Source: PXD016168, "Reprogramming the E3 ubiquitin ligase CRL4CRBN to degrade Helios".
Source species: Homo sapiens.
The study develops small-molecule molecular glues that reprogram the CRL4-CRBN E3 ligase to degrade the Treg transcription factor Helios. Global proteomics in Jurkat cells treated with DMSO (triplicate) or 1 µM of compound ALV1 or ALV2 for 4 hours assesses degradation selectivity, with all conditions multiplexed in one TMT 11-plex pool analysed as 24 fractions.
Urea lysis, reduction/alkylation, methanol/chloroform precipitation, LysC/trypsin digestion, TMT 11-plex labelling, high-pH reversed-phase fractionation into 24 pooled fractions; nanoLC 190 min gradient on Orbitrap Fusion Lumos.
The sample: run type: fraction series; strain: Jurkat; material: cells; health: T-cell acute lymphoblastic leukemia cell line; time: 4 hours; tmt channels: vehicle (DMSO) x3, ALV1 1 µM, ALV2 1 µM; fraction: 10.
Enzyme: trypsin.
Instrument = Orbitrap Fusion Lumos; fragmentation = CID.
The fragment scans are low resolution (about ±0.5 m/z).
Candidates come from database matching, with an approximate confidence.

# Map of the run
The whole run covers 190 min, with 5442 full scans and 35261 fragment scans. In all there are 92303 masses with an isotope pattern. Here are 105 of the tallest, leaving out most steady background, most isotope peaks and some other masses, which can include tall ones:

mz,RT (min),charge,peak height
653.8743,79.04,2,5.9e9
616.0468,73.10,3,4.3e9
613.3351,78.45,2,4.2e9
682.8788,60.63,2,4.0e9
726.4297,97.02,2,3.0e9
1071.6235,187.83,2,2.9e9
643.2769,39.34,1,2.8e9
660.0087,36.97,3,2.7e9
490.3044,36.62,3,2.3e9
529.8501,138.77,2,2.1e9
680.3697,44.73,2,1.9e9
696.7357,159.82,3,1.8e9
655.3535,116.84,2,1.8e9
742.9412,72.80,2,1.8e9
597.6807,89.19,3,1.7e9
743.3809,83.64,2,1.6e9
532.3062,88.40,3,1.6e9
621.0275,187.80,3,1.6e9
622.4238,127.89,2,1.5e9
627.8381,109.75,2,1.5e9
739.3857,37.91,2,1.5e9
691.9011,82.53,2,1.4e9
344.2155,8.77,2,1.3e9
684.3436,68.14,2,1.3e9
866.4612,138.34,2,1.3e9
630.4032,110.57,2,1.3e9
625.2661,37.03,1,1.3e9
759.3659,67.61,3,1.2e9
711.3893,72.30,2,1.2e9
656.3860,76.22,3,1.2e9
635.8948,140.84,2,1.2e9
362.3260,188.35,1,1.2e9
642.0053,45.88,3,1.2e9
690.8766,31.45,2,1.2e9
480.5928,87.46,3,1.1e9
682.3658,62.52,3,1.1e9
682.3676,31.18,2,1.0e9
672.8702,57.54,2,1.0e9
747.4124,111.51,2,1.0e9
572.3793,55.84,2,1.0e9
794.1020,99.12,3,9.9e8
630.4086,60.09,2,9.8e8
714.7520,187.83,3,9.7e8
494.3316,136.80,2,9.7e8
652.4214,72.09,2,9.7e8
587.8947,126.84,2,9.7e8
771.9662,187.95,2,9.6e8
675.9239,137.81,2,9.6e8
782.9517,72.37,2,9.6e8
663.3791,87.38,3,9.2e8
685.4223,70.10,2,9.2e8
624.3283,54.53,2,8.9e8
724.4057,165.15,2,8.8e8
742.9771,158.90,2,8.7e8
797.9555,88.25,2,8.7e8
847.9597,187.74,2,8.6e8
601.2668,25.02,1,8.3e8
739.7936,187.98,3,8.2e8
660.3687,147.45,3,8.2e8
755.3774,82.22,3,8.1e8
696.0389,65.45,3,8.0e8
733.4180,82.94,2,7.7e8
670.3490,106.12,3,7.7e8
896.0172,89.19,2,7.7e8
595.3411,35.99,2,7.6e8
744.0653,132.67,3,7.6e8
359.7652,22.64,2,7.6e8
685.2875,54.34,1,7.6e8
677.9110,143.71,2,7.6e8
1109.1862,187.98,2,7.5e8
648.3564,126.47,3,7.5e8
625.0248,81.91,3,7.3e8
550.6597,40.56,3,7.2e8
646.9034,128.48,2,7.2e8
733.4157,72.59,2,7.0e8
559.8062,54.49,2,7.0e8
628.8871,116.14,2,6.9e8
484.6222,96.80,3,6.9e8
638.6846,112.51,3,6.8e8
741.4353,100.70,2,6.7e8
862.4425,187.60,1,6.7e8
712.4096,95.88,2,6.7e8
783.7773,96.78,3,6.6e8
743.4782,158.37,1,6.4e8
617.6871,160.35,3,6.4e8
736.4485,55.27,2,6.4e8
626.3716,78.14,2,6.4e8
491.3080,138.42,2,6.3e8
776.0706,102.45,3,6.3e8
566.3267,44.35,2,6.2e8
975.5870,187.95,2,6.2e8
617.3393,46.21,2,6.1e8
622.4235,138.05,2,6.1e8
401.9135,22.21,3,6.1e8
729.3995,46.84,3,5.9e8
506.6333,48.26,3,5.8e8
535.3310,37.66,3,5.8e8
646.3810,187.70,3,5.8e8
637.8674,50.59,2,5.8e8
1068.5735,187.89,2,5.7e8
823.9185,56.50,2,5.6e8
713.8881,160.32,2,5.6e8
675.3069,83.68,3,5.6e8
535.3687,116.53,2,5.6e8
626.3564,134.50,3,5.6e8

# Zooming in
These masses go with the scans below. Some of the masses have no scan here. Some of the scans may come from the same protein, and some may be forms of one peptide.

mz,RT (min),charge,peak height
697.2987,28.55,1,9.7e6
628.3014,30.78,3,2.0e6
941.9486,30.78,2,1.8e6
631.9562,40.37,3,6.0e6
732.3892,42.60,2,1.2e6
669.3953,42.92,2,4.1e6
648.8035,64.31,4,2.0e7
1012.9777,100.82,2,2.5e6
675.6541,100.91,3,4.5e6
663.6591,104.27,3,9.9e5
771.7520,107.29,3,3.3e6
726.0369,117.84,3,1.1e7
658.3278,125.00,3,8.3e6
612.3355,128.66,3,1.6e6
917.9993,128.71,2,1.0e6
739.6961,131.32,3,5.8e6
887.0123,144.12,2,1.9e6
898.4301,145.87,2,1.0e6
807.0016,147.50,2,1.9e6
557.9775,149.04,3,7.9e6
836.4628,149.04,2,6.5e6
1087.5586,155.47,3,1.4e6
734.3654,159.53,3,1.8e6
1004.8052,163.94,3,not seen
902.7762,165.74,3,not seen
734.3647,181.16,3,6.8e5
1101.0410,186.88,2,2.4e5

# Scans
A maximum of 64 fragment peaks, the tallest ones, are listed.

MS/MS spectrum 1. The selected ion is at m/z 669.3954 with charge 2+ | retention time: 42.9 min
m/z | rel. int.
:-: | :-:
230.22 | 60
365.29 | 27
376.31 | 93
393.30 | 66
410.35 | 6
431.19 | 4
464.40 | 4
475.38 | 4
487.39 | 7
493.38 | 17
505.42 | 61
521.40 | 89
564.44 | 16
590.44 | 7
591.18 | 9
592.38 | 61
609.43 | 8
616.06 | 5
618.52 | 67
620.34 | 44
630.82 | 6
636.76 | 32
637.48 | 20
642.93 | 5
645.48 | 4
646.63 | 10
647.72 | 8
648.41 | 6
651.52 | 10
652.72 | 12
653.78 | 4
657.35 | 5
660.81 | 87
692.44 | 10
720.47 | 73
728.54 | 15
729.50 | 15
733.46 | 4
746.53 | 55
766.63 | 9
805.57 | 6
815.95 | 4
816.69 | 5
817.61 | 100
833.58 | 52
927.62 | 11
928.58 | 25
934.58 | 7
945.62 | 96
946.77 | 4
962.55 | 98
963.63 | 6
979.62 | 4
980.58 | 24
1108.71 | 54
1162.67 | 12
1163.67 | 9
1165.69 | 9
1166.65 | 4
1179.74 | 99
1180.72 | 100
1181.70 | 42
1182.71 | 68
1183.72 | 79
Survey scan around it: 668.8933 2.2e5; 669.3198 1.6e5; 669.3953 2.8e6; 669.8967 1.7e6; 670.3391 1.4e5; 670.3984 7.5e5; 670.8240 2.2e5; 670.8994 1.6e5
Fragment assignments: 365.29 a1+; 376.31 y1+; 393.30 b1+; 464.40 y6-H2O++; 487.39 y2-H2O+; 493.38 a2+; 505.42 y2+; 521.40 b2+; 564.44 a3+; 592.38 b3+; 618.52 y3+; 660.81 precursor-H2O++; 692.44 a4+; 720.47 b4+; 728.54 y4-H2O+; 746.53 y4+; 805.57 a5+; 817.61 y5+; 833.58 b5+; 927.62 y6-H2O+; 928.58 y6-NH3+; 934.58 a6+; 945.62 y6+; 946.77 y6+ 13C; 962.55 b6+; 963.63 b6+ 13C
First choice: (tmt)-YQAQLEK(tmt)
Assignment confidence: high

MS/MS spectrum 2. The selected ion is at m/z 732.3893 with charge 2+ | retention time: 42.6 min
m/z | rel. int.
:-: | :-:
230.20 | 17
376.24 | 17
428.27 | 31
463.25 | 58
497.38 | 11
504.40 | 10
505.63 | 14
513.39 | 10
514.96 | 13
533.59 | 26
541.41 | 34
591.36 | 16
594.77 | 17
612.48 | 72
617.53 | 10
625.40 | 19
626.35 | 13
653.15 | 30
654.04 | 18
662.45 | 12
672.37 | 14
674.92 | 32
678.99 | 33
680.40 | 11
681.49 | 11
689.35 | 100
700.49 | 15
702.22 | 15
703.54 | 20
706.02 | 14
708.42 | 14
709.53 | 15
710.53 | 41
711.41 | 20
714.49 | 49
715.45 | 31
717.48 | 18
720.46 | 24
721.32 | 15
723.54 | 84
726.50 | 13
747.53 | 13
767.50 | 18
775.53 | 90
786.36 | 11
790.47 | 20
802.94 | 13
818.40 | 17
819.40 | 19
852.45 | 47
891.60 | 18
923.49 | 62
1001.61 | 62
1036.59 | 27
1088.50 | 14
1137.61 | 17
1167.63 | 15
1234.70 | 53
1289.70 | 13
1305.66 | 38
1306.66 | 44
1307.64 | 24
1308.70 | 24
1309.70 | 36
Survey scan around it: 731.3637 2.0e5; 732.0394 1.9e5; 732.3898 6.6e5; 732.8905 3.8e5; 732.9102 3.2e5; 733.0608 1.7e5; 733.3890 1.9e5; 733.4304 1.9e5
Fragment assignments: 376.24 y3+; 428.27 b2+; 463.25 y4+; 513.39 a3+; 541.41 b3+; 612.48 b4+; 672.37 y6-NH3+; 689.35 y6+; 723.54 precursor-H2O++; 747.53 a5+; 775.53 b5+; 852.45 y7+; 923.49 y8+; 1001.61 b7+; 1036.59 y9+; 1088.50 b8+; 1137.61 y10+; 1289.70 b10+
First choice: (tmt)-PTLAYPESNSR
Assignment confidence: high

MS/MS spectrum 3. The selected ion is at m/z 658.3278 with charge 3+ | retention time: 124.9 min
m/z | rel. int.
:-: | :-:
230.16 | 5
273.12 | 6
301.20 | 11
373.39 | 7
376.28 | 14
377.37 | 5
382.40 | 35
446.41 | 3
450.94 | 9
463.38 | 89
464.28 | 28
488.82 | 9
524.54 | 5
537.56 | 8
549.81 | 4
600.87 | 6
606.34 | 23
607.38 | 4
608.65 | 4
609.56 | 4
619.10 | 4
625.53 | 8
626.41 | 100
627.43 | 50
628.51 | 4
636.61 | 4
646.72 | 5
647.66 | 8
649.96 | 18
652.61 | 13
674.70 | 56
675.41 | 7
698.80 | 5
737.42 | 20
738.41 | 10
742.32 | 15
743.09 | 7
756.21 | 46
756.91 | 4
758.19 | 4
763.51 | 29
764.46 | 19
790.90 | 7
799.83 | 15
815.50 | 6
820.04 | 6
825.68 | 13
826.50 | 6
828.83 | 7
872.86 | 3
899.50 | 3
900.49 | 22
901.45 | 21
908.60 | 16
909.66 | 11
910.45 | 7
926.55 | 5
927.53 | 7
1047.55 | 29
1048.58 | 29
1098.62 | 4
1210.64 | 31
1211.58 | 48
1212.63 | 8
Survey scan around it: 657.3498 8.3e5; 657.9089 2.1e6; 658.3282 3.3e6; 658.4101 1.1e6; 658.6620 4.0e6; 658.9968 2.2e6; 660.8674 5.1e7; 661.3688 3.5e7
Fragment assignments: 376.28 y1+; 382.40 y4++; 446.41 y2-NH3+; 450.94 b5++; 463.38 y2+; 464.28 y2+ 13C; 524.54 b6++; 537.56 y6++; 606.34 b3+; 607.38 b3+ 13C; 619.10 y7++; 626.41 y3+; 627.43 y3+ 13C; 652.61 precursor-H2O+++; 674.70 b8++; 675.41 y8-H2O++; 737.42 b4+; 738.41 b4+ 13C; 756.21 b9++; 763.51 y4+; 764.46 y4+ 13C; 799.83 b10++; 900.49 b5+; 926.55 y5+; 1047.55 b6+; 1210.64 b7+
First choice: (tmt)-DFNMYFYHYSK(tmt)
Assignment confidence: high

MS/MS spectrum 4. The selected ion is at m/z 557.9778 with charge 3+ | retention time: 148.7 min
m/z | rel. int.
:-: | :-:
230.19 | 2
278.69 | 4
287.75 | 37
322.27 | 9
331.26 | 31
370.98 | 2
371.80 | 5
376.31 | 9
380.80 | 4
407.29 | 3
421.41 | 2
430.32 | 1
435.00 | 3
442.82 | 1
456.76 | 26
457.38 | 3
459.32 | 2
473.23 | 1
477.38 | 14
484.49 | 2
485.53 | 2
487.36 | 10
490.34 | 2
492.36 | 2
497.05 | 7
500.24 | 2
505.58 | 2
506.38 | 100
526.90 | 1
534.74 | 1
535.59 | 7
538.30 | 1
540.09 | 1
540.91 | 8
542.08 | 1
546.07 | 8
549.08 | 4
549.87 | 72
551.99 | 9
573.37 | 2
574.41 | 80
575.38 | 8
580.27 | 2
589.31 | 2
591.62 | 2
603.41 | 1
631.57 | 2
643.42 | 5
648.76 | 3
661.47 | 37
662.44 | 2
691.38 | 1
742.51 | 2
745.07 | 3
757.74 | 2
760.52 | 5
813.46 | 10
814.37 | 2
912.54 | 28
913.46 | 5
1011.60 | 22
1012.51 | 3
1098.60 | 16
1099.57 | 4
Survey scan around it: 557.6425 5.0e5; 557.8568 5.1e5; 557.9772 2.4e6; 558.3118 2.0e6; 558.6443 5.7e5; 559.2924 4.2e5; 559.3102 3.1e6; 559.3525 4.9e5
Fragment assignments: 287.75 y3++; 331.26 y4++; 371.80 y5-H2O++; 376.31 y1+; 380.80 y5++; 456.76 b5++; 477.38 y2+; 506.38 b6++; 540.91 b7-H2O++; 549.87 b7++; 551.99 precursor-H2O+++; 574.41 y3+; 575.38 y3+ 13C; 589.31 b8-H2O++; 643.42 y4-H2O+; 661.47 y4+; 662.44 y4+ 13C; 760.52 y5+; 813.46 b4+; 814.37 b4+ 13C; 912.54 b5+; 913.46 b5+ 13C; 1011.60 b6+; 1012.51 b6+ 13C; 1098.60 b7+; 1099.57 b7+ 13C
First choice: (tmt)-FC(cam)FEVVSPTK(tmt)
Assignment confidence: high

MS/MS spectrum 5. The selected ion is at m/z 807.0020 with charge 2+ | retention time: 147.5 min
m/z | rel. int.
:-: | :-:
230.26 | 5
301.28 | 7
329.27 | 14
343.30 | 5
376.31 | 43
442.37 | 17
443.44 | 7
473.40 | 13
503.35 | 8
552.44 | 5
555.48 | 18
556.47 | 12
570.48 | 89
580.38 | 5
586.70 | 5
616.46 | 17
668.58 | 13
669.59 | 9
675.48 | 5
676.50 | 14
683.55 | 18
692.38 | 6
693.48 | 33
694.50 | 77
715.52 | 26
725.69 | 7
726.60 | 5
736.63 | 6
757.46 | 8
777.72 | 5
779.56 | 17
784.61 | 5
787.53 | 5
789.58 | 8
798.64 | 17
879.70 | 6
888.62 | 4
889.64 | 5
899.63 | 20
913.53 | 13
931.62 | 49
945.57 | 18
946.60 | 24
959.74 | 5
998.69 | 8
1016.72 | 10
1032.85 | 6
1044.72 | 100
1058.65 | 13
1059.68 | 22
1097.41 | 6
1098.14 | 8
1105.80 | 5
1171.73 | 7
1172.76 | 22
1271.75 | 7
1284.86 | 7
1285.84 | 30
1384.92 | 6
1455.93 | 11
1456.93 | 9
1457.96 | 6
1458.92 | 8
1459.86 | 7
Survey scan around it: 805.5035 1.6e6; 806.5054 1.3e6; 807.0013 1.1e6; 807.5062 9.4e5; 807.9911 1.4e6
Fragment assignments: 301.28 a1+; 329.27 b1+; 442.37 b2+; 443.44 b2+ 13C; 473.40 y11++; 555.48 b3+; 668.58 b4+; 725.69 b5+; 784.61 a6+; 888.62 y10+; 945.57 y11+; 1058.65 y12+; 1171.73 y13+; 1284.86 y14+
First choice: (tmt)-VIIIGSGVSGLAAAR
Assignment confidence: fairly high

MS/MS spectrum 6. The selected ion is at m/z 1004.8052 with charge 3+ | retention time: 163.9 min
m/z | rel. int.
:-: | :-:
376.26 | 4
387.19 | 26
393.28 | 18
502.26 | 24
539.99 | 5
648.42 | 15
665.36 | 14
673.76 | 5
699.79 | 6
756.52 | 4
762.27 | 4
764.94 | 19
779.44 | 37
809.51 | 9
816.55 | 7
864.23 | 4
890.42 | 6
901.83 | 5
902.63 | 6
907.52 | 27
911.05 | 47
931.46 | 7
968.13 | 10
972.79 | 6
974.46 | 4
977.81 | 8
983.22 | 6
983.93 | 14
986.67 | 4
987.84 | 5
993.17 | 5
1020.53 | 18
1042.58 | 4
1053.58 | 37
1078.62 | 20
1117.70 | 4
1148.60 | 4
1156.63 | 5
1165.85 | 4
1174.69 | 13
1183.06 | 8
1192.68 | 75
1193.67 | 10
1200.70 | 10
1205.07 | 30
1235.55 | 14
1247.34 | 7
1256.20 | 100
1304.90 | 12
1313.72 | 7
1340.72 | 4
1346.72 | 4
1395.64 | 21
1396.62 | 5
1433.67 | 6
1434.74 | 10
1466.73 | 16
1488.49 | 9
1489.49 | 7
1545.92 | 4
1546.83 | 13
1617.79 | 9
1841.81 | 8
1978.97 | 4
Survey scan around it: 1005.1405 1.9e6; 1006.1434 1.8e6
Fragment assignments: 387.19 y3+; 393.28 b1+; 502.26 y4+; 648.42 b4+; 665.36 y5+; 762.27 y6-NH3+; 764.94 b13-H2O++; 779.44 y6+; 809.51 b14++; 816.55 b6+; 890.42 y7-NH3+; 907.52 y7+; 911.05 y16++; 931.46 b7+; 968.13 y17++; 1020.53 y8+; 1053.58 b18++; 1078.62 b8+; 1117.70 b19++; 1148.60 y9+; 1165.85 b20-H2O++; 1183.06 y21++; 1192.68 b9+; 1193.67 b9+ 13C; 1235.55 y10+; 1247.34 b21-H2O++; 1256.20 b21++; 1304.90 b22-H2O++; 1313.72 b22++; 1346.72 b11+; 1395.64 y11+; 1396.62 y11+ 13C; 1433.67 b12+; 1466.73 y12+; 1546.83 b13+; 1617.79 b14+
First choice: (tmt)-YPGTPADFNPGSLAC(cam)SQLQNYDPDR
Assignment confidence: high

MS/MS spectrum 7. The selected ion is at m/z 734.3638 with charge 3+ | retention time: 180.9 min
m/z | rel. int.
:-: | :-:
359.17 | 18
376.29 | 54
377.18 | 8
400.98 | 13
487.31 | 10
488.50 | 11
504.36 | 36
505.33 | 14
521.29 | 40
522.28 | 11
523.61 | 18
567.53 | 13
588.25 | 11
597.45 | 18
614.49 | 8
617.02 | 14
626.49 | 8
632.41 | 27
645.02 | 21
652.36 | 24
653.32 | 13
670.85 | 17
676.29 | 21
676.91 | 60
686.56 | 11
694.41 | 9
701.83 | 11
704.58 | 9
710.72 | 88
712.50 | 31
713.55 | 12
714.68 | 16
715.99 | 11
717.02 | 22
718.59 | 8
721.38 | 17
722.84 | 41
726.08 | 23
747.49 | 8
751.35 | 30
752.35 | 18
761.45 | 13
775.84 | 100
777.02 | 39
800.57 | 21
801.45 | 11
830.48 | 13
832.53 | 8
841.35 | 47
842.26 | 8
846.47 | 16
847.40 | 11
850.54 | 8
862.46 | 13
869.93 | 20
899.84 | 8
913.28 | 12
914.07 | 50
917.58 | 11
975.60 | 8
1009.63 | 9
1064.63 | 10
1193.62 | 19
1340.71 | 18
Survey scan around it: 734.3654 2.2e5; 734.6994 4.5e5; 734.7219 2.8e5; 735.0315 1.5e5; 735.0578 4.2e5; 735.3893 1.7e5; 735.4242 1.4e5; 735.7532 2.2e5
Fragment assignments: 359.17 y3-H2O+; 376.29 y7++; 521.29 y5+; 522.28 y5+ 13C; 652.36 y6+; 653.32 y6+ 13C; 676.29 b4+ or b11++; 717.02 b12-H2O++; 726.08 b12++; 747.49 b5+; 751.35 y7+; 752.35 y7+ 13C; 775.84 b13++; 841.35 b14++; 846.47 b6+; 847.40 b6+ 13C; 850.54 y8+; 869.93 b15++; 913.28 b16++; 975.60 b7+
First choice: (tmt)-TTIMAVEFDGGVVMGSDSR
Assignment confidence: high

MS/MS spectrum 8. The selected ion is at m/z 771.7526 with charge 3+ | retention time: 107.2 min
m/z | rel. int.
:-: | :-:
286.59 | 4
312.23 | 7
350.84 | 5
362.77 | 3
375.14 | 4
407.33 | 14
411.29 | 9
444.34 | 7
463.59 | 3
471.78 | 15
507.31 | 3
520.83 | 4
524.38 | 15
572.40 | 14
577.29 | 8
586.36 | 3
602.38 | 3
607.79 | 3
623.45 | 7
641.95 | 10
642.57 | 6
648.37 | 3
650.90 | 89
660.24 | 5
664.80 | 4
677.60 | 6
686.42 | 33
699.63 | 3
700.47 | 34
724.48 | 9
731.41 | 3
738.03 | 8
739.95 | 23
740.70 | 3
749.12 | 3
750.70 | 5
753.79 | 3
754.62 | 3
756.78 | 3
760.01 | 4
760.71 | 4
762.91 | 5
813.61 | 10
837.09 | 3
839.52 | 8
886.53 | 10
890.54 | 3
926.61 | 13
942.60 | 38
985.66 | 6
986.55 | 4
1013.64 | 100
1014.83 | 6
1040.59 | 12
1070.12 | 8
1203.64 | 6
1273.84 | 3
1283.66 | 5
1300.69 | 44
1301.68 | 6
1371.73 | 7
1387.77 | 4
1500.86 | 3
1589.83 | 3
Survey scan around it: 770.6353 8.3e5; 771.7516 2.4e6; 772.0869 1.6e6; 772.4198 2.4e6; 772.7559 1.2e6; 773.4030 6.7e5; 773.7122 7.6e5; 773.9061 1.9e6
Fragment assignments: 312.23 y2+; 362.77 y6++; 407.33 b5++; 411.29 y3+; 444.34 b2+; 471.78 b6++; 520.83 y9++; 524.38 y4+; 572.40 b3+; 602.38 y10++; 623.45 y5+; 641.95 y11-H2O++; 650.90 y11++; 686.42 y12++; 700.47 b4+; 724.48 y6+; 738.03 b11++; 813.61 b5+; 837.09 b13-H2O++; 839.52 y7+; 886.53 b14-H2O++; 926.61 y8+; 942.60 b6+; 985.66 a7+; 1013.64 b7+; 1014.83 b7+ 13C; 1040.59 y9+; 1070.12 b17++; 1203.64 y10+; 1273.84 b9+; 1283.66 y11-NH3+; 1300.69 y11+; 1301.68 y11+ 13C; 1371.73 y12+; 1387.77 b10+; 1500.86 y13+; 1589.83 b12+
First choice: (tmt)-TLQQLEAPYNSDTVLVHR
Assignment confidence: high

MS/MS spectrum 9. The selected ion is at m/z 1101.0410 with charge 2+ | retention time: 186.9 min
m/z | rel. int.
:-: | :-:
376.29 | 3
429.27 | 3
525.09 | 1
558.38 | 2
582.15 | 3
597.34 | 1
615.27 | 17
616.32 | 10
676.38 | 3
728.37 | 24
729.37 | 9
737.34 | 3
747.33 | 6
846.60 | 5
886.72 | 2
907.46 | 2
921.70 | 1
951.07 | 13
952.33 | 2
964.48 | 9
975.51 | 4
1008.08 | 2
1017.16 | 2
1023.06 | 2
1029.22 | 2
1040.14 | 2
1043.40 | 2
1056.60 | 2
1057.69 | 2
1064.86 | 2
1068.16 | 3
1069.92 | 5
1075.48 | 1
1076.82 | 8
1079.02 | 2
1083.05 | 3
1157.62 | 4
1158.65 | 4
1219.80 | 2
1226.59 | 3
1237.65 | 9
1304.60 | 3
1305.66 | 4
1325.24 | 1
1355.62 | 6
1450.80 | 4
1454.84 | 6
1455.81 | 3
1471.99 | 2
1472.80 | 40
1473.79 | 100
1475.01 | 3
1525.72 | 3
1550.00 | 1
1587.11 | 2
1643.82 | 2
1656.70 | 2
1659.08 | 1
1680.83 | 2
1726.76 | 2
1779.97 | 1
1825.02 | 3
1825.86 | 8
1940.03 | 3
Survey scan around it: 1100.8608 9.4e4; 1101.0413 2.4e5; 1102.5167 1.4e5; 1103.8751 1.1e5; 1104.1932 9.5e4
Same neutral mass as scan 7, at another charge, but 6 min later. Recurring here: that scan's b5+, b6+ and b7+.
Fragment assignments: 676.38 b4+; 747.33 b5+; 846.60 b6+; 907.46 y9+; 964.48 y10+; 975.51 b7+; 1226.59 y12+; 1237.65 b9+; 1355.62 y13+; 1450.80 b12+; 1525.72 y15+; 1825.02 b16+; 1940.03 b17+
First choice: (tmt)-TTIMAVEFDGGVVMGSDSR
Assignment confidence: high

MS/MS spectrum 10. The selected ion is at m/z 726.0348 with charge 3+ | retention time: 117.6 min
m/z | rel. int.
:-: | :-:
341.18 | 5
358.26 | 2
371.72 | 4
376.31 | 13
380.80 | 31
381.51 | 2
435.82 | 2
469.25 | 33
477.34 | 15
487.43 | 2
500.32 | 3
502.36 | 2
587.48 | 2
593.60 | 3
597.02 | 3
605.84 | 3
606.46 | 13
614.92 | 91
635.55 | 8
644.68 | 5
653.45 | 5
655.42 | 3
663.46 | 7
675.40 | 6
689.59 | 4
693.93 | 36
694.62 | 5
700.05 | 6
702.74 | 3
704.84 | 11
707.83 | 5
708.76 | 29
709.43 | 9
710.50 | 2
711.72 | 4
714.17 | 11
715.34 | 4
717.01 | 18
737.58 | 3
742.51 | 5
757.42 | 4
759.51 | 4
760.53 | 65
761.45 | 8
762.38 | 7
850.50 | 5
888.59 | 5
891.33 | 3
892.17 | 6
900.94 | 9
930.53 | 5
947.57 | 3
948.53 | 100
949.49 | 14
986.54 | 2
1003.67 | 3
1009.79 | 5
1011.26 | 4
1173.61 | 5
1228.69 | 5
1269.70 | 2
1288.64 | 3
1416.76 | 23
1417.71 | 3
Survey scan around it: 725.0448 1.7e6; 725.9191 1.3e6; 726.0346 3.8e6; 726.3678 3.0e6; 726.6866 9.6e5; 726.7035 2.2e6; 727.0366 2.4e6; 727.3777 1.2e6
Fragment assignments: 376.31 y1+; 380.80 y4++; 477.34 y2+; 502.36 y6++; 587.48 b8++; 614.92 y8++; 663.46 y3+; 675.40 b4+; 707.83 y9++; 708.76 b10++; 757.42 b11++; 760.53 y4+; 761.45 y4+ 13C; 850.50 b12++; 888.59 y5+; 900.94 b13++; 930.53 b6-H2O+; 948.53 b6+; 949.49 b6+ 13C; 986.54 y6-NH3+; 1003.67 y6+; 1173.61 b8+; 1228.69 y8+; 1288.64 b9+; 1416.76 b10+; 1417.71 b10+ 13C
First choice: (tmt)-C(cam)VGESWPQDQPWTK(tmt)
Assignment confidence: high

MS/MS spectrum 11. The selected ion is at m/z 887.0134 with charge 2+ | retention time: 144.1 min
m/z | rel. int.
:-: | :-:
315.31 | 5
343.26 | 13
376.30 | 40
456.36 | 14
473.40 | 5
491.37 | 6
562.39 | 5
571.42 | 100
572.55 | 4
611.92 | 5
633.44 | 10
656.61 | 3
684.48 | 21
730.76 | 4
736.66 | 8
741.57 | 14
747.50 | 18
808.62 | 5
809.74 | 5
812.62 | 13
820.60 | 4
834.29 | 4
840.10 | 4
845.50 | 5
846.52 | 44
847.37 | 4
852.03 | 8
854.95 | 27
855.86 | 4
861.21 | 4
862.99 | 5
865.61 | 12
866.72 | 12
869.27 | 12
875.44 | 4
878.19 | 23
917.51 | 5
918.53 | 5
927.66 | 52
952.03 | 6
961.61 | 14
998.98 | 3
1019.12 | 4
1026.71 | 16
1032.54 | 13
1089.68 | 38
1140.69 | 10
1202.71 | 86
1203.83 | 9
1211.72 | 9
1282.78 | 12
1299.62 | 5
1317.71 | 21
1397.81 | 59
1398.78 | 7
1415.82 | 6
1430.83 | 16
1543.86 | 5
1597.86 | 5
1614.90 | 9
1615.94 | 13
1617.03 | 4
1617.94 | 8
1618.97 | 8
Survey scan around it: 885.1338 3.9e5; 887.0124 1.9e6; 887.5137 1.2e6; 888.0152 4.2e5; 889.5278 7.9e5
Fragment assignments: 315.31 a1+; 343.26 b1+; 376.30 y1+; 456.36 b2+; 473.40 y2-H2O+; 491.37 y2+; 562.39 y3+; 571.42 b3+; 572.55 b3+ 13C; 633.44 y4+; 656.61 a4+; 684.48 b4+; 741.57 b5+; 747.50 y5+; 812.62 b6+; 846.52 y6+; 847.37 y6+ 13C; 878.19 precursor-H2O++; 927.66 b7+; 961.61 y7+; 1026.71 b8+; 1032.54 y8+; 1089.68 y9+; 1140.69 b9+; 1202.71 y10+; 1203.83 y10+ 13C; 1211.72 b10+; 1282.78 b11+; 1317.71 y11+; 1397.81 b12+; 1398.78 b12+ 13C; 1430.83 y12+
First choice: (tmt)-LLDLGADVNAADK(tmt)
Assignment confidence: high

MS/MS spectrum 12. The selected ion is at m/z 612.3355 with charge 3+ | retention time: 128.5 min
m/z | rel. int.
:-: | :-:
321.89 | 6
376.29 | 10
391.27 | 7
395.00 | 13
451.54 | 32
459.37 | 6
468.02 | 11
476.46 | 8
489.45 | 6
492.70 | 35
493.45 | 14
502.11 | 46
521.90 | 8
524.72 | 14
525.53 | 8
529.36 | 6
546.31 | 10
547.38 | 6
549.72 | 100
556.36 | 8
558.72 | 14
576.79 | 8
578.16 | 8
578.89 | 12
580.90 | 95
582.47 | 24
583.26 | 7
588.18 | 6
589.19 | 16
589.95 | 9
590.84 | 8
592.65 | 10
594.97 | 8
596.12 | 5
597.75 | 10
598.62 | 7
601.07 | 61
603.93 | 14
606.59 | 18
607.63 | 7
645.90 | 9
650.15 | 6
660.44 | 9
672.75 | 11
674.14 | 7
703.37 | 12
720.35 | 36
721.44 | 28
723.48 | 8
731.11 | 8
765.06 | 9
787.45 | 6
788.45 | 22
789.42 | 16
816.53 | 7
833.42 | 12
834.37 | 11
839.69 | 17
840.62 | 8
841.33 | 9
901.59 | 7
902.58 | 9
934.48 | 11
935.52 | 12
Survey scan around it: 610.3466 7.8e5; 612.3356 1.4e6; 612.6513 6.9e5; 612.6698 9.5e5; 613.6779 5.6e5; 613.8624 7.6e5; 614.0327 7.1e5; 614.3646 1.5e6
Fragment assignments: 391.27 y3+; 451.54 b6++; 468.02 y8++; 492.70 b7-H2O++; 502.11 b7++; 529.36 b3-H2O+; 660.44 b4+; 672.75 b10++; 703.37 y6-NH3+; 720.35 y6+; 788.45 b5+; 833.42 y7+; 901.59 b6+; 934.48 y8+
First choice: (tmt)-MVSIQITLNNTTDR
Assignment confidence: high

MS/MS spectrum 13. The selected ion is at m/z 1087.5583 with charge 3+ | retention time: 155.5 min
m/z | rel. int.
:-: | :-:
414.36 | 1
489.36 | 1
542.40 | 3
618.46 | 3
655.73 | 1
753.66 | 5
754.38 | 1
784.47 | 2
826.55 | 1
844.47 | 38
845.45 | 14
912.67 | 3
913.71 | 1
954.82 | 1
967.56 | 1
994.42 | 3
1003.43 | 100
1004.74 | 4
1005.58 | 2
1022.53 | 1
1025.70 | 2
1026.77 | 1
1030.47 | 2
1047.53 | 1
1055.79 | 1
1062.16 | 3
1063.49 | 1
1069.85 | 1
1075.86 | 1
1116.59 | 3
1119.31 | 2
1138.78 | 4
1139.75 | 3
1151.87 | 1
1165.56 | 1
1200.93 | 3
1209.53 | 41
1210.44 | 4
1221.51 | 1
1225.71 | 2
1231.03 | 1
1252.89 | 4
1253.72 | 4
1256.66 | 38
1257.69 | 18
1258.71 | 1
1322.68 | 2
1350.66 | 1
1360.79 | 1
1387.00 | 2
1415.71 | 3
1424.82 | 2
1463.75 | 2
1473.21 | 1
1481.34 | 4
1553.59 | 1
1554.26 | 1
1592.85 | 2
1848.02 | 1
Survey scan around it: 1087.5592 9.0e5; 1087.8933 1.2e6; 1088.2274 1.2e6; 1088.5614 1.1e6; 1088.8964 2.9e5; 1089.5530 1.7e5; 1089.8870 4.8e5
Fragment assignments: 414.36 b2+; 542.40 b3+; 618.46 y6+; 753.66 b11++; 784.47 b5+; 844.47 y8+; 845.45 y8+ 13C; 912.67 b6+; 913.71 b6+ 13C; 1003.43 b16++; 1025.70 b7+; 1026.77 b7+ 13C; 1062.16 y20++; 1138.78 b8+; 1139.75 b8+ 13C; 1209.53 b20++; 1252.89 b9+; 1253.72 b9+ 13C; 1256.66 y12+; 1387.00 b23++; 1463.75 b25-H2O++
First choice: (tmt)-ALQLEQLLNPRPSEADPEADPEEATAAR
Assignment confidence: high

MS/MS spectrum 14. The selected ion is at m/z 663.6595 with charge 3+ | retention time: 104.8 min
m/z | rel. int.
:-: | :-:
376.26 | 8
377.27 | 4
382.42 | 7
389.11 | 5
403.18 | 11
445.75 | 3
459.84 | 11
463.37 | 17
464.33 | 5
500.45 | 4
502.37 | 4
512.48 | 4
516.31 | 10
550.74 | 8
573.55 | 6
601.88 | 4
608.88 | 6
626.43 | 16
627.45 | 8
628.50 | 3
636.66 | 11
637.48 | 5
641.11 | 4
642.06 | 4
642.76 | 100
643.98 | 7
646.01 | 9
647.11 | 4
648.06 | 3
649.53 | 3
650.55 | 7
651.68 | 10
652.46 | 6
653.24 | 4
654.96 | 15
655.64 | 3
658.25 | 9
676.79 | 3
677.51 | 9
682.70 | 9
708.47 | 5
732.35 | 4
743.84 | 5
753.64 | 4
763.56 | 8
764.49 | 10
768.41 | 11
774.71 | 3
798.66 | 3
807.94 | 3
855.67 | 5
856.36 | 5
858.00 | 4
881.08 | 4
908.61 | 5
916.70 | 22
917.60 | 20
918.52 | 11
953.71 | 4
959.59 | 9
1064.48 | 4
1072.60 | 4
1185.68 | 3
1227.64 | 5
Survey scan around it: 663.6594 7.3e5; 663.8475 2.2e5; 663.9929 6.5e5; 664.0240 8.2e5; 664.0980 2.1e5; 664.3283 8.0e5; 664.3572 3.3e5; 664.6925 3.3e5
Against scan 3, the neutral mass is about 16.00 Da heavier. The peaks in common include that scan's y1+, y2+, y3+ and y4+. Shifted by that mass, divided by the ion's charge: scan 3's b5+ to 916.70, b8++ to 682.70.
Fragment assignments: 376.26 y1+; 463.37 y2+; 626.43 y3+; 627.45 y3+ 13C; 682.70 b8++; 763.56 y4+; 916.70 b5+
First choice: (tmt)-DFNM(ox)YFYHYSK(tmt)
Assignment confidence: high

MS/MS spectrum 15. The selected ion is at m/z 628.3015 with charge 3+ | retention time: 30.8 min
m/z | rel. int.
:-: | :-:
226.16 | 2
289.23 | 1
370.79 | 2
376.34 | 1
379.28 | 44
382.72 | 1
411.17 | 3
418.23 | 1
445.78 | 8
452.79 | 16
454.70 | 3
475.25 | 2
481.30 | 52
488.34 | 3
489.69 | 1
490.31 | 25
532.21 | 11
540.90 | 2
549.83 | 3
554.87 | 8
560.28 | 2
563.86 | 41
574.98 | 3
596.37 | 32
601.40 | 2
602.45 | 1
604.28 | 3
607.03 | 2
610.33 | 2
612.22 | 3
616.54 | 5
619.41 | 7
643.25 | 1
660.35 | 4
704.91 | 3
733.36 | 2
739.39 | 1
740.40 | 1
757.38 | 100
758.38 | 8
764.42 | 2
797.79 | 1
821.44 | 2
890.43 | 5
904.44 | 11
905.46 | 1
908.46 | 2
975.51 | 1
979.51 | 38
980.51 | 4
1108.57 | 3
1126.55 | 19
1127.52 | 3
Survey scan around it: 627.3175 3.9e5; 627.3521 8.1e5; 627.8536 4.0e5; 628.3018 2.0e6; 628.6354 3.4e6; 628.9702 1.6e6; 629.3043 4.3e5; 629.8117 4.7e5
Fragment assignments: 379.28 y7++; 452.79 y8++; 454.70 b6++; 475.25 y4+; 481.30 b7-H2O++; 488.34 y9++; 490.31 b7++; 532.21 y5+; 554.87 b8-H2O++; 563.86 b8++; 601.40 b3+; 602.45 b3+ 13C; 612.22 b9++; 660.35 y6+; 704.91 b11++; 757.38 y7+; 758.38 y7+ 13C; 764.42 b4+; 821.44 b5+; 890.43 b6-H2O+; 904.44 y8+; 905.46 y8+ 13C; 908.46 b6+; 975.51 y9+; 979.51 b7+; 980.51 b7+ 13C; 1108.57 b8-H2O+; 1126.55 b8+; 1127.52 b8+ 13C
First choice: (tmt)-QENYGSAFPQGGENR
Assignment confidence: high

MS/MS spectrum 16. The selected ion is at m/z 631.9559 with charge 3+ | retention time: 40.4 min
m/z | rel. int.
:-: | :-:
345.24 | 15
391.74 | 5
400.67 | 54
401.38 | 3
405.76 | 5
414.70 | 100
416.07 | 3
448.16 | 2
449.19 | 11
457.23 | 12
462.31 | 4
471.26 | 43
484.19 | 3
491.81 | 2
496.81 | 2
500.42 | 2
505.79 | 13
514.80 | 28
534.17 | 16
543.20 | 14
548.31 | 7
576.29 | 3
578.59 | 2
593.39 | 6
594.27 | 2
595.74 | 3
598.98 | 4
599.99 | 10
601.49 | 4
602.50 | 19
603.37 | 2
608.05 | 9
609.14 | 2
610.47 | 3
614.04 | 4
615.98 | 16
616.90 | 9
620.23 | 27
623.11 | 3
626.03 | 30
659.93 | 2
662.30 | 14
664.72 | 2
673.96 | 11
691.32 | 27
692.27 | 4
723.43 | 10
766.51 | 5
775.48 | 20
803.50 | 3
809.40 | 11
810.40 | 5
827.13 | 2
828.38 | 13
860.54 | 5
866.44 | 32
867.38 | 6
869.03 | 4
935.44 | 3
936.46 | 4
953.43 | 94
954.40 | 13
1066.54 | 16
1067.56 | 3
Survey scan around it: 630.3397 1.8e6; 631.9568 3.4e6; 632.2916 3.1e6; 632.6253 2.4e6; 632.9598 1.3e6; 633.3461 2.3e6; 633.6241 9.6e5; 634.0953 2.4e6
Fragment assignments: 345.24 b1+; 414.70 b5++; 449.19 y3+; 471.26 b6++; 505.79 b7-H2O++; 514.80 b7++; 534.17 y9++ or b8-H2O++; 543.20 b8++; 576.29 b3+; 602.50 y10++; 608.05 b9-H2O++; 626.03 precursor-H2O+++; 662.30 y5+; 673.96 b10++; 691.32 b4+; 692.27 b4+ 13C; 723.43 b11++; 775.48 y13++; 803.50 b12++; 809.40 y6+; 828.38 b5+; 860.54 b13++; 866.44 y7+; 867.38 y7+ 13C; 935.44 y8-H2O+; 936.46 y8-NH3+; 953.43 y8+; 954.40 y8+ 13C; 1066.54 y9+
First choice: (tmt)-N(deam)AC(cam)DHLSGFNVC(cam)NR
Assignment confidence: high

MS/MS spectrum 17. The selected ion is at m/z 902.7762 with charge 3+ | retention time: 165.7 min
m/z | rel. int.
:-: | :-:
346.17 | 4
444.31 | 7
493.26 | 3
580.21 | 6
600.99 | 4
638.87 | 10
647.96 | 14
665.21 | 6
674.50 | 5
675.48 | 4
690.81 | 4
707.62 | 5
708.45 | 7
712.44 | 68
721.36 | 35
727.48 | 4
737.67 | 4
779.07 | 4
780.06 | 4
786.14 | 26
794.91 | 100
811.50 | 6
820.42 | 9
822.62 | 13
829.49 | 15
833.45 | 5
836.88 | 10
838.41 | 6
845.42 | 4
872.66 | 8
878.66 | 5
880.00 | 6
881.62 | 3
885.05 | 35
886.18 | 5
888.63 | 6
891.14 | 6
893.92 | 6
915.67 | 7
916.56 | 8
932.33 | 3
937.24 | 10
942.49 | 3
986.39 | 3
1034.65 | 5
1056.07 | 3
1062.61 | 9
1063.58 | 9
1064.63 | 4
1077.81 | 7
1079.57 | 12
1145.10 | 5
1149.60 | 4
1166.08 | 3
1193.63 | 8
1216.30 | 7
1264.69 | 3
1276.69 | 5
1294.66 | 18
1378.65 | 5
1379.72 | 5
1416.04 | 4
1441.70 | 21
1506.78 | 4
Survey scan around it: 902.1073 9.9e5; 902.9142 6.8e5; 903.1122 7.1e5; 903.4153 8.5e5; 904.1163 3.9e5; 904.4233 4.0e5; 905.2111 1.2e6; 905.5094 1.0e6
Fragment assignments: nothing assigned
First choice: no peptide assigned

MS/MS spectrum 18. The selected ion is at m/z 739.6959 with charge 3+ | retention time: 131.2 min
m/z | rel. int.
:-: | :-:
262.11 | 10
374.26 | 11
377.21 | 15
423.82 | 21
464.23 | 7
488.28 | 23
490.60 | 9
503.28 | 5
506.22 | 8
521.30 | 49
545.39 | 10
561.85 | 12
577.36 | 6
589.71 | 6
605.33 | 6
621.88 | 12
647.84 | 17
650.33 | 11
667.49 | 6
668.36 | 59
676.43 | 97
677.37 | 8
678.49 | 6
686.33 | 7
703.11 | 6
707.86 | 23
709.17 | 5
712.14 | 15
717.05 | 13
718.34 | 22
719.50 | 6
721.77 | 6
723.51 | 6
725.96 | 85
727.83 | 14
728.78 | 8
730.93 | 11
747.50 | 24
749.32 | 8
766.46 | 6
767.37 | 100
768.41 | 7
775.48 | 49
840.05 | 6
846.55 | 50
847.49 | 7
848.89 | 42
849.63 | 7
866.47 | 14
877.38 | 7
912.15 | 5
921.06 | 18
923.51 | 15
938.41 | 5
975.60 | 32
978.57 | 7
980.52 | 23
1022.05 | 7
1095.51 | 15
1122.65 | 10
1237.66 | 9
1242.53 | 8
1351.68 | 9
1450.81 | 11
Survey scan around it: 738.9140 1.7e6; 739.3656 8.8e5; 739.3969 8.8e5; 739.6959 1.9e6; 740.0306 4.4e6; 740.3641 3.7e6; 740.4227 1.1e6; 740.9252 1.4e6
Compared with scan 7, this peptide measures about 16.00 Da heavier. Recurring here: scan 7's b5+, b6+, b7+, b12++, b13++ and y5+. Moved by the same mass, divided by the ion's charge: scan 7's b14++ to 848.89, b16++ to 921.06, y6+ to 668.36, y7+ to 767.37, y8+ to 866.47.
Fragment assignments: 262.11 y2+; 374.26 b5++; 377.21 y3+; 423.82 b6++; 464.23 y4+; 490.60 y10++; 503.28 y5-H2O+; 521.30 y5+; 545.39 b3+; 561.85 b8++; 621.88 y12++; 647.84 b10++; 650.33 y6-H2O+; 667.49 b11-H2O++; 668.36 y6+; 676.43 b4+ or b11++; 686.33 y13++; 717.05 b12-H2O++; 725.96 b12++; 747.50 b5+; 749.32 y7-H2O+; 766.46 b13-H2O++; 767.37 y7+; 768.41 y7+ 13C; 775.48 b13++; 840.05 b14-H2O++; 846.55 b6+; 847.49 b6+ 13C; 848.89 b14++; 866.47 y8+; 912.15 b16-H2O++; 921.06 b16++; 923.51 y9+; 975.60 b7+; 978.57 b17++; 980.52 y10+; 1022.05 b18++; 1095.51 y11+; 1122.65 b8+; 1237.66 b9+; 1242.53 y12+; 1351.68 b11+; 1450.81 b12+
First choice: (tmt)-TTIMAVEFDGGVVM(ox)GSDSR
Assignment confidence: high

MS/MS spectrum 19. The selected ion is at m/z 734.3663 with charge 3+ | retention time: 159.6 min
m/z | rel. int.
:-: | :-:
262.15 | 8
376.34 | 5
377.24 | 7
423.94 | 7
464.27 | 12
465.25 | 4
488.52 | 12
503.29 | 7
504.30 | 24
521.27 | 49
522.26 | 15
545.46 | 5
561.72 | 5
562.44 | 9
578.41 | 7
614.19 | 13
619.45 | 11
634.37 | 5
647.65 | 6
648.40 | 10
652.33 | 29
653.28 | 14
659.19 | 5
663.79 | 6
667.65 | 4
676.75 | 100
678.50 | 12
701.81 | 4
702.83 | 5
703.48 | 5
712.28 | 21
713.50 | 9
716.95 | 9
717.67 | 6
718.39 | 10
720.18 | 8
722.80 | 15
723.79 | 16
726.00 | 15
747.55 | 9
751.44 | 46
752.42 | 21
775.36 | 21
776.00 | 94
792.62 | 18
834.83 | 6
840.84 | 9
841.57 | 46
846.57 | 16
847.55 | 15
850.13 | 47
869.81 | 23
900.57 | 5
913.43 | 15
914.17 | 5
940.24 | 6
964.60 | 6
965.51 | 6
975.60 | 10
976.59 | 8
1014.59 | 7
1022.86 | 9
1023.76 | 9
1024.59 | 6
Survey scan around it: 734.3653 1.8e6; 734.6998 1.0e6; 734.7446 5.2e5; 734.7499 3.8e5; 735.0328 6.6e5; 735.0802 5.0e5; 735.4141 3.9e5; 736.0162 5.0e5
Same precursor as scan 7, but 21 min earlier. The peaks in common include that scan's b7+, b12++, b13++, b15++, y5+, y6+, y7+ and y7++.
Fragment assignments: 262.15 y2+; 376.34 y7++; 377.24 y3+; 464.27 y4+; 465.25 y4+ 13C; 488.52 b7++; 503.29 y5-H2O+; 504.30 y5-NH3+; 521.27 y5+; 522.26 y5+ 13C; 545.46 b3+; 614.19 y12++; 619.45 b9++; 634.37 y6-H2O+; 652.33 y6+; 653.28 y6+ 13C; 676.75 b11++; 678.50 y13++; 716.95 b12-H2O++; 726.00 b12++; 747.55 b5+; 751.44 y7+; 752.42 y7+ 13C; 775.36 b13++; 840.84 b14++; 846.57 b6+; 869.81 b15++; 964.60 y10+; 975.60 b7+
First choice: (tmt)-TTIMAVEFDGGVVMGSDSR
Assignment confidence: high

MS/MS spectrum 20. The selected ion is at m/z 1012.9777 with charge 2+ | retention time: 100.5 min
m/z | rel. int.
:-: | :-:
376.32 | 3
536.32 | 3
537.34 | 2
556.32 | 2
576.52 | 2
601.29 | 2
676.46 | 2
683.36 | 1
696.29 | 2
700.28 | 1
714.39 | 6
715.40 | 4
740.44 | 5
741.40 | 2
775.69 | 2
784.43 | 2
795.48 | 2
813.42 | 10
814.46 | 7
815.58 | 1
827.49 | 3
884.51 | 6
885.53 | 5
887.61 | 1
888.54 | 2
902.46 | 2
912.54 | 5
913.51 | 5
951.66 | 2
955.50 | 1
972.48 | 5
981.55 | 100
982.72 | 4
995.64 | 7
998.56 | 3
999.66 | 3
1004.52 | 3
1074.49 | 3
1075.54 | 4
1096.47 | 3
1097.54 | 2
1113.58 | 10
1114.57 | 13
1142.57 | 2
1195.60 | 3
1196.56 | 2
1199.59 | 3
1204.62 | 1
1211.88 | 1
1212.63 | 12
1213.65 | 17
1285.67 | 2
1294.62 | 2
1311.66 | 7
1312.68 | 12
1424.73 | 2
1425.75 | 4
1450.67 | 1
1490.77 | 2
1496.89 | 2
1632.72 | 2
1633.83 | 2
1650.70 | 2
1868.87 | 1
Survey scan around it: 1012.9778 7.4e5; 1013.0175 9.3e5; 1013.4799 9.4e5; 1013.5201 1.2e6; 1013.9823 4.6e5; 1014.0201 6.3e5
Fragment assignments: 376.32 y1+; 536.32 y2+; 601.29 b6+; 683.36 y3+; 714.39 b7+; 740.44 y4+; 741.40 y4+ 13C; 795.48 b8-H2O+; 813.42 b8+; 814.46 b8+ 13C; 827.49 y5+; 884.51 y6+; 912.54 b9+; 981.55 y7-NH3+; 982.72 y7-NH3+ 13C; 998.56 y7+; 999.66 a10+; 1096.47 y8-NH3+; 1097.54 y8-NH3+ 13C; 1113.58 y8+; 1195.60 y9-NH3+; 1196.56 y9-NH3+ 13C; 1212.63 y9+; 1285.67 b13+; 1311.66 y10+; 1632.72 b16-NH3+; 1633.83 b16-NH3+ 13C
First choice: DDDIAALVVDNGSGM(ox)C(cam)K(tmt)
Assignment confidence: high

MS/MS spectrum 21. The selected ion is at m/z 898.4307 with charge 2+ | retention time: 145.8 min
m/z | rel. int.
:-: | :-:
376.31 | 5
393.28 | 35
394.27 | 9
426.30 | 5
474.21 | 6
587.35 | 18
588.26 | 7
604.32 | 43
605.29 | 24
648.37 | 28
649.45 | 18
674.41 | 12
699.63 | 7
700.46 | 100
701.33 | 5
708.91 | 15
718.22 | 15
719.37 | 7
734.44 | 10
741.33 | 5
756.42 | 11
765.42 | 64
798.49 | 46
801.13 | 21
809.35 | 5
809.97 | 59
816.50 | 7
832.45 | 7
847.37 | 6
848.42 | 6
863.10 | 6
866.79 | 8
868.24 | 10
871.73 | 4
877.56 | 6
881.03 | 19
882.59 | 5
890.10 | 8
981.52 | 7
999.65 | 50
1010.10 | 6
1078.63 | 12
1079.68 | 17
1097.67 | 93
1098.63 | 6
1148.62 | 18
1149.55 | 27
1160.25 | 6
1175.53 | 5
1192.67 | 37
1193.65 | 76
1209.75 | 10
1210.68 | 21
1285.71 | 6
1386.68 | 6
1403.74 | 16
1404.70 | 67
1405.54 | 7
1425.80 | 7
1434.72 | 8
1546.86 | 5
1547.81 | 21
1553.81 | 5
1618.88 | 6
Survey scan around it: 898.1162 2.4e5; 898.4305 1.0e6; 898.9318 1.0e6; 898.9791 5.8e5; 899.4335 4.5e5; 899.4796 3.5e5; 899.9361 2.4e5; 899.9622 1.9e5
Compared with scan 6, this peptide measures about 1216.55 Da lighter. Shared peaks include that scan's b1+, b4+, b6+, b8+, b9+ and b13+.
Fragment assignments: 393.28 b1+; 394.27 b1+ 13C; 604.32 y6+; 648.37 b4+; 718.22 y7+; 719.37 y7+ 13C; 798.49 b6-H2O+; 816.50 b6+; 847.37 y8-H2O+; 848.42 y8-NH3+; 1078.63 b8+; 1148.62 y11+; 1175.53 b9-NH3+; 1192.67 b9+; 1386.68 y14-NH3+; 1403.74 y14+; 1546.86 b13+
First choice: (tmt)-YPGTPADFNPGSLAC(cam)
Assignment confidence: fairly high

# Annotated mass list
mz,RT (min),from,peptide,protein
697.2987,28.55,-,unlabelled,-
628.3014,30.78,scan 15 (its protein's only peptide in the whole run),(tmt)-QENYGSAFPQGGENR,ZKSCAN1 (rests on one peptide)
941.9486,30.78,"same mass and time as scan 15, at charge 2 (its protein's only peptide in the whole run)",(tmt)-QENYGSAFPQGGENR,ZKSCAN1 (rests on one peptide)
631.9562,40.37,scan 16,(tmt)-N(deam)AC(cam)DHLSGFNVC(cam)NR,SF3B6
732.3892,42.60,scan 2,(tmt)-PTLAYPESNSR,CEP57
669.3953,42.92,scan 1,(tmt)-YQAQLEK(tmt),CEP57
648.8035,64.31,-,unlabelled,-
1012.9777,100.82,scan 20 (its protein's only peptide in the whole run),DDDIAALVVDNGSGM(ox)C(cam)K(tmt),ACTB (rests on one peptide)
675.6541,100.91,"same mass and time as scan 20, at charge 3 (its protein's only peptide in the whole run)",DDDIAALVVDNGSGM(ox)C(cam)K(tmt),ACTB (rests on one peptide)
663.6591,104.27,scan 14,(tmt)-DFNM(ox)YFYHYSK(tmt),UBR1
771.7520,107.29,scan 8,(tmt)-TLQQLEAPYNSDTVLVHR,KDM1A
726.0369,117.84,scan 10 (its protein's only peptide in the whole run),(tmt)-C(cam)VGESWPQDQPWTK(tmt),IRF3 (rests on one peptide)
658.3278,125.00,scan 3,(tmt)-DFNMYFYHYSK(tmt),UBR1
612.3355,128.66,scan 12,(tmt)-MVSIQITLNNTTDR,AP3B1
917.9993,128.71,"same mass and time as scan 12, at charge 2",(tmt)-MVSIQITLNNTTDR,AP3B1
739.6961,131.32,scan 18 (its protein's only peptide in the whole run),(tmt)-TTIMAVEFDGGVVM(ox)GSDSR,PSMB9 (rests on one peptide)
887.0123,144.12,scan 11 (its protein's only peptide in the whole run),(tmt)-LLDLGADVNAADK(tmt),ASB6 (rests on one peptide)
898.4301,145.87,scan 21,(tmt)-YPGTPADFNPGSLAC(cam),AKAP9
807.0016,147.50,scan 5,(tmt)-VIIIGSGVSGLAAAR,KDM1A
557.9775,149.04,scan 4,(tmt)-FC(cam)FEVVSPTK(tmt),ACAP2
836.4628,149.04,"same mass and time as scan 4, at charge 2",(tmt)-FC(cam)FEVVSPTK(tmt),ACAP2
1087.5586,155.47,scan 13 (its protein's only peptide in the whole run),(tmt)-ALQLEQLLNPRPSEADPEADPEEATAAR,AATF (rests on one peptide)
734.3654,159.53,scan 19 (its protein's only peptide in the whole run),(tmt)-TTIMAVEFDGGVVMGSDSR,PSMB9 (rests on one peptide)
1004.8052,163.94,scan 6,(tmt)-YPGTPADFNPGSLAC(cam)SQLQNYDPDR,AKAP9
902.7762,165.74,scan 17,unlabelled,-
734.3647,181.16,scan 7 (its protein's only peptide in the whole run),(tmt)-TTIMAVEFDGGVVMGSDSR,PSMB9 (rests on one peptide)
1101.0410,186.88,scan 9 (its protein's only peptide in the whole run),(tmt)-TTIMAVEFDGGVVMGSDSR,PSMB9 (rests on one peptide)

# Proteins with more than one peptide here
- Scans 1 and 2: 2 peptides of Centrosomal protein of 57 kDa (CEP57, Q86XR8). These scans cover residues 57-67 and 421-427 of its 500 residues.
- Scans 5 and 8: 2 peptides of Lysine-specific histone demethylase 1A (KDM1A, O60341). These scans cover residues 234-251 and 281-295 of its 852 residues.
- Scans 6 and 21: 2 peptides of A-kinase anchor protein 9 (AKAP9, Q99996). These scans cover residues 3850-3874 of its 3907 residues.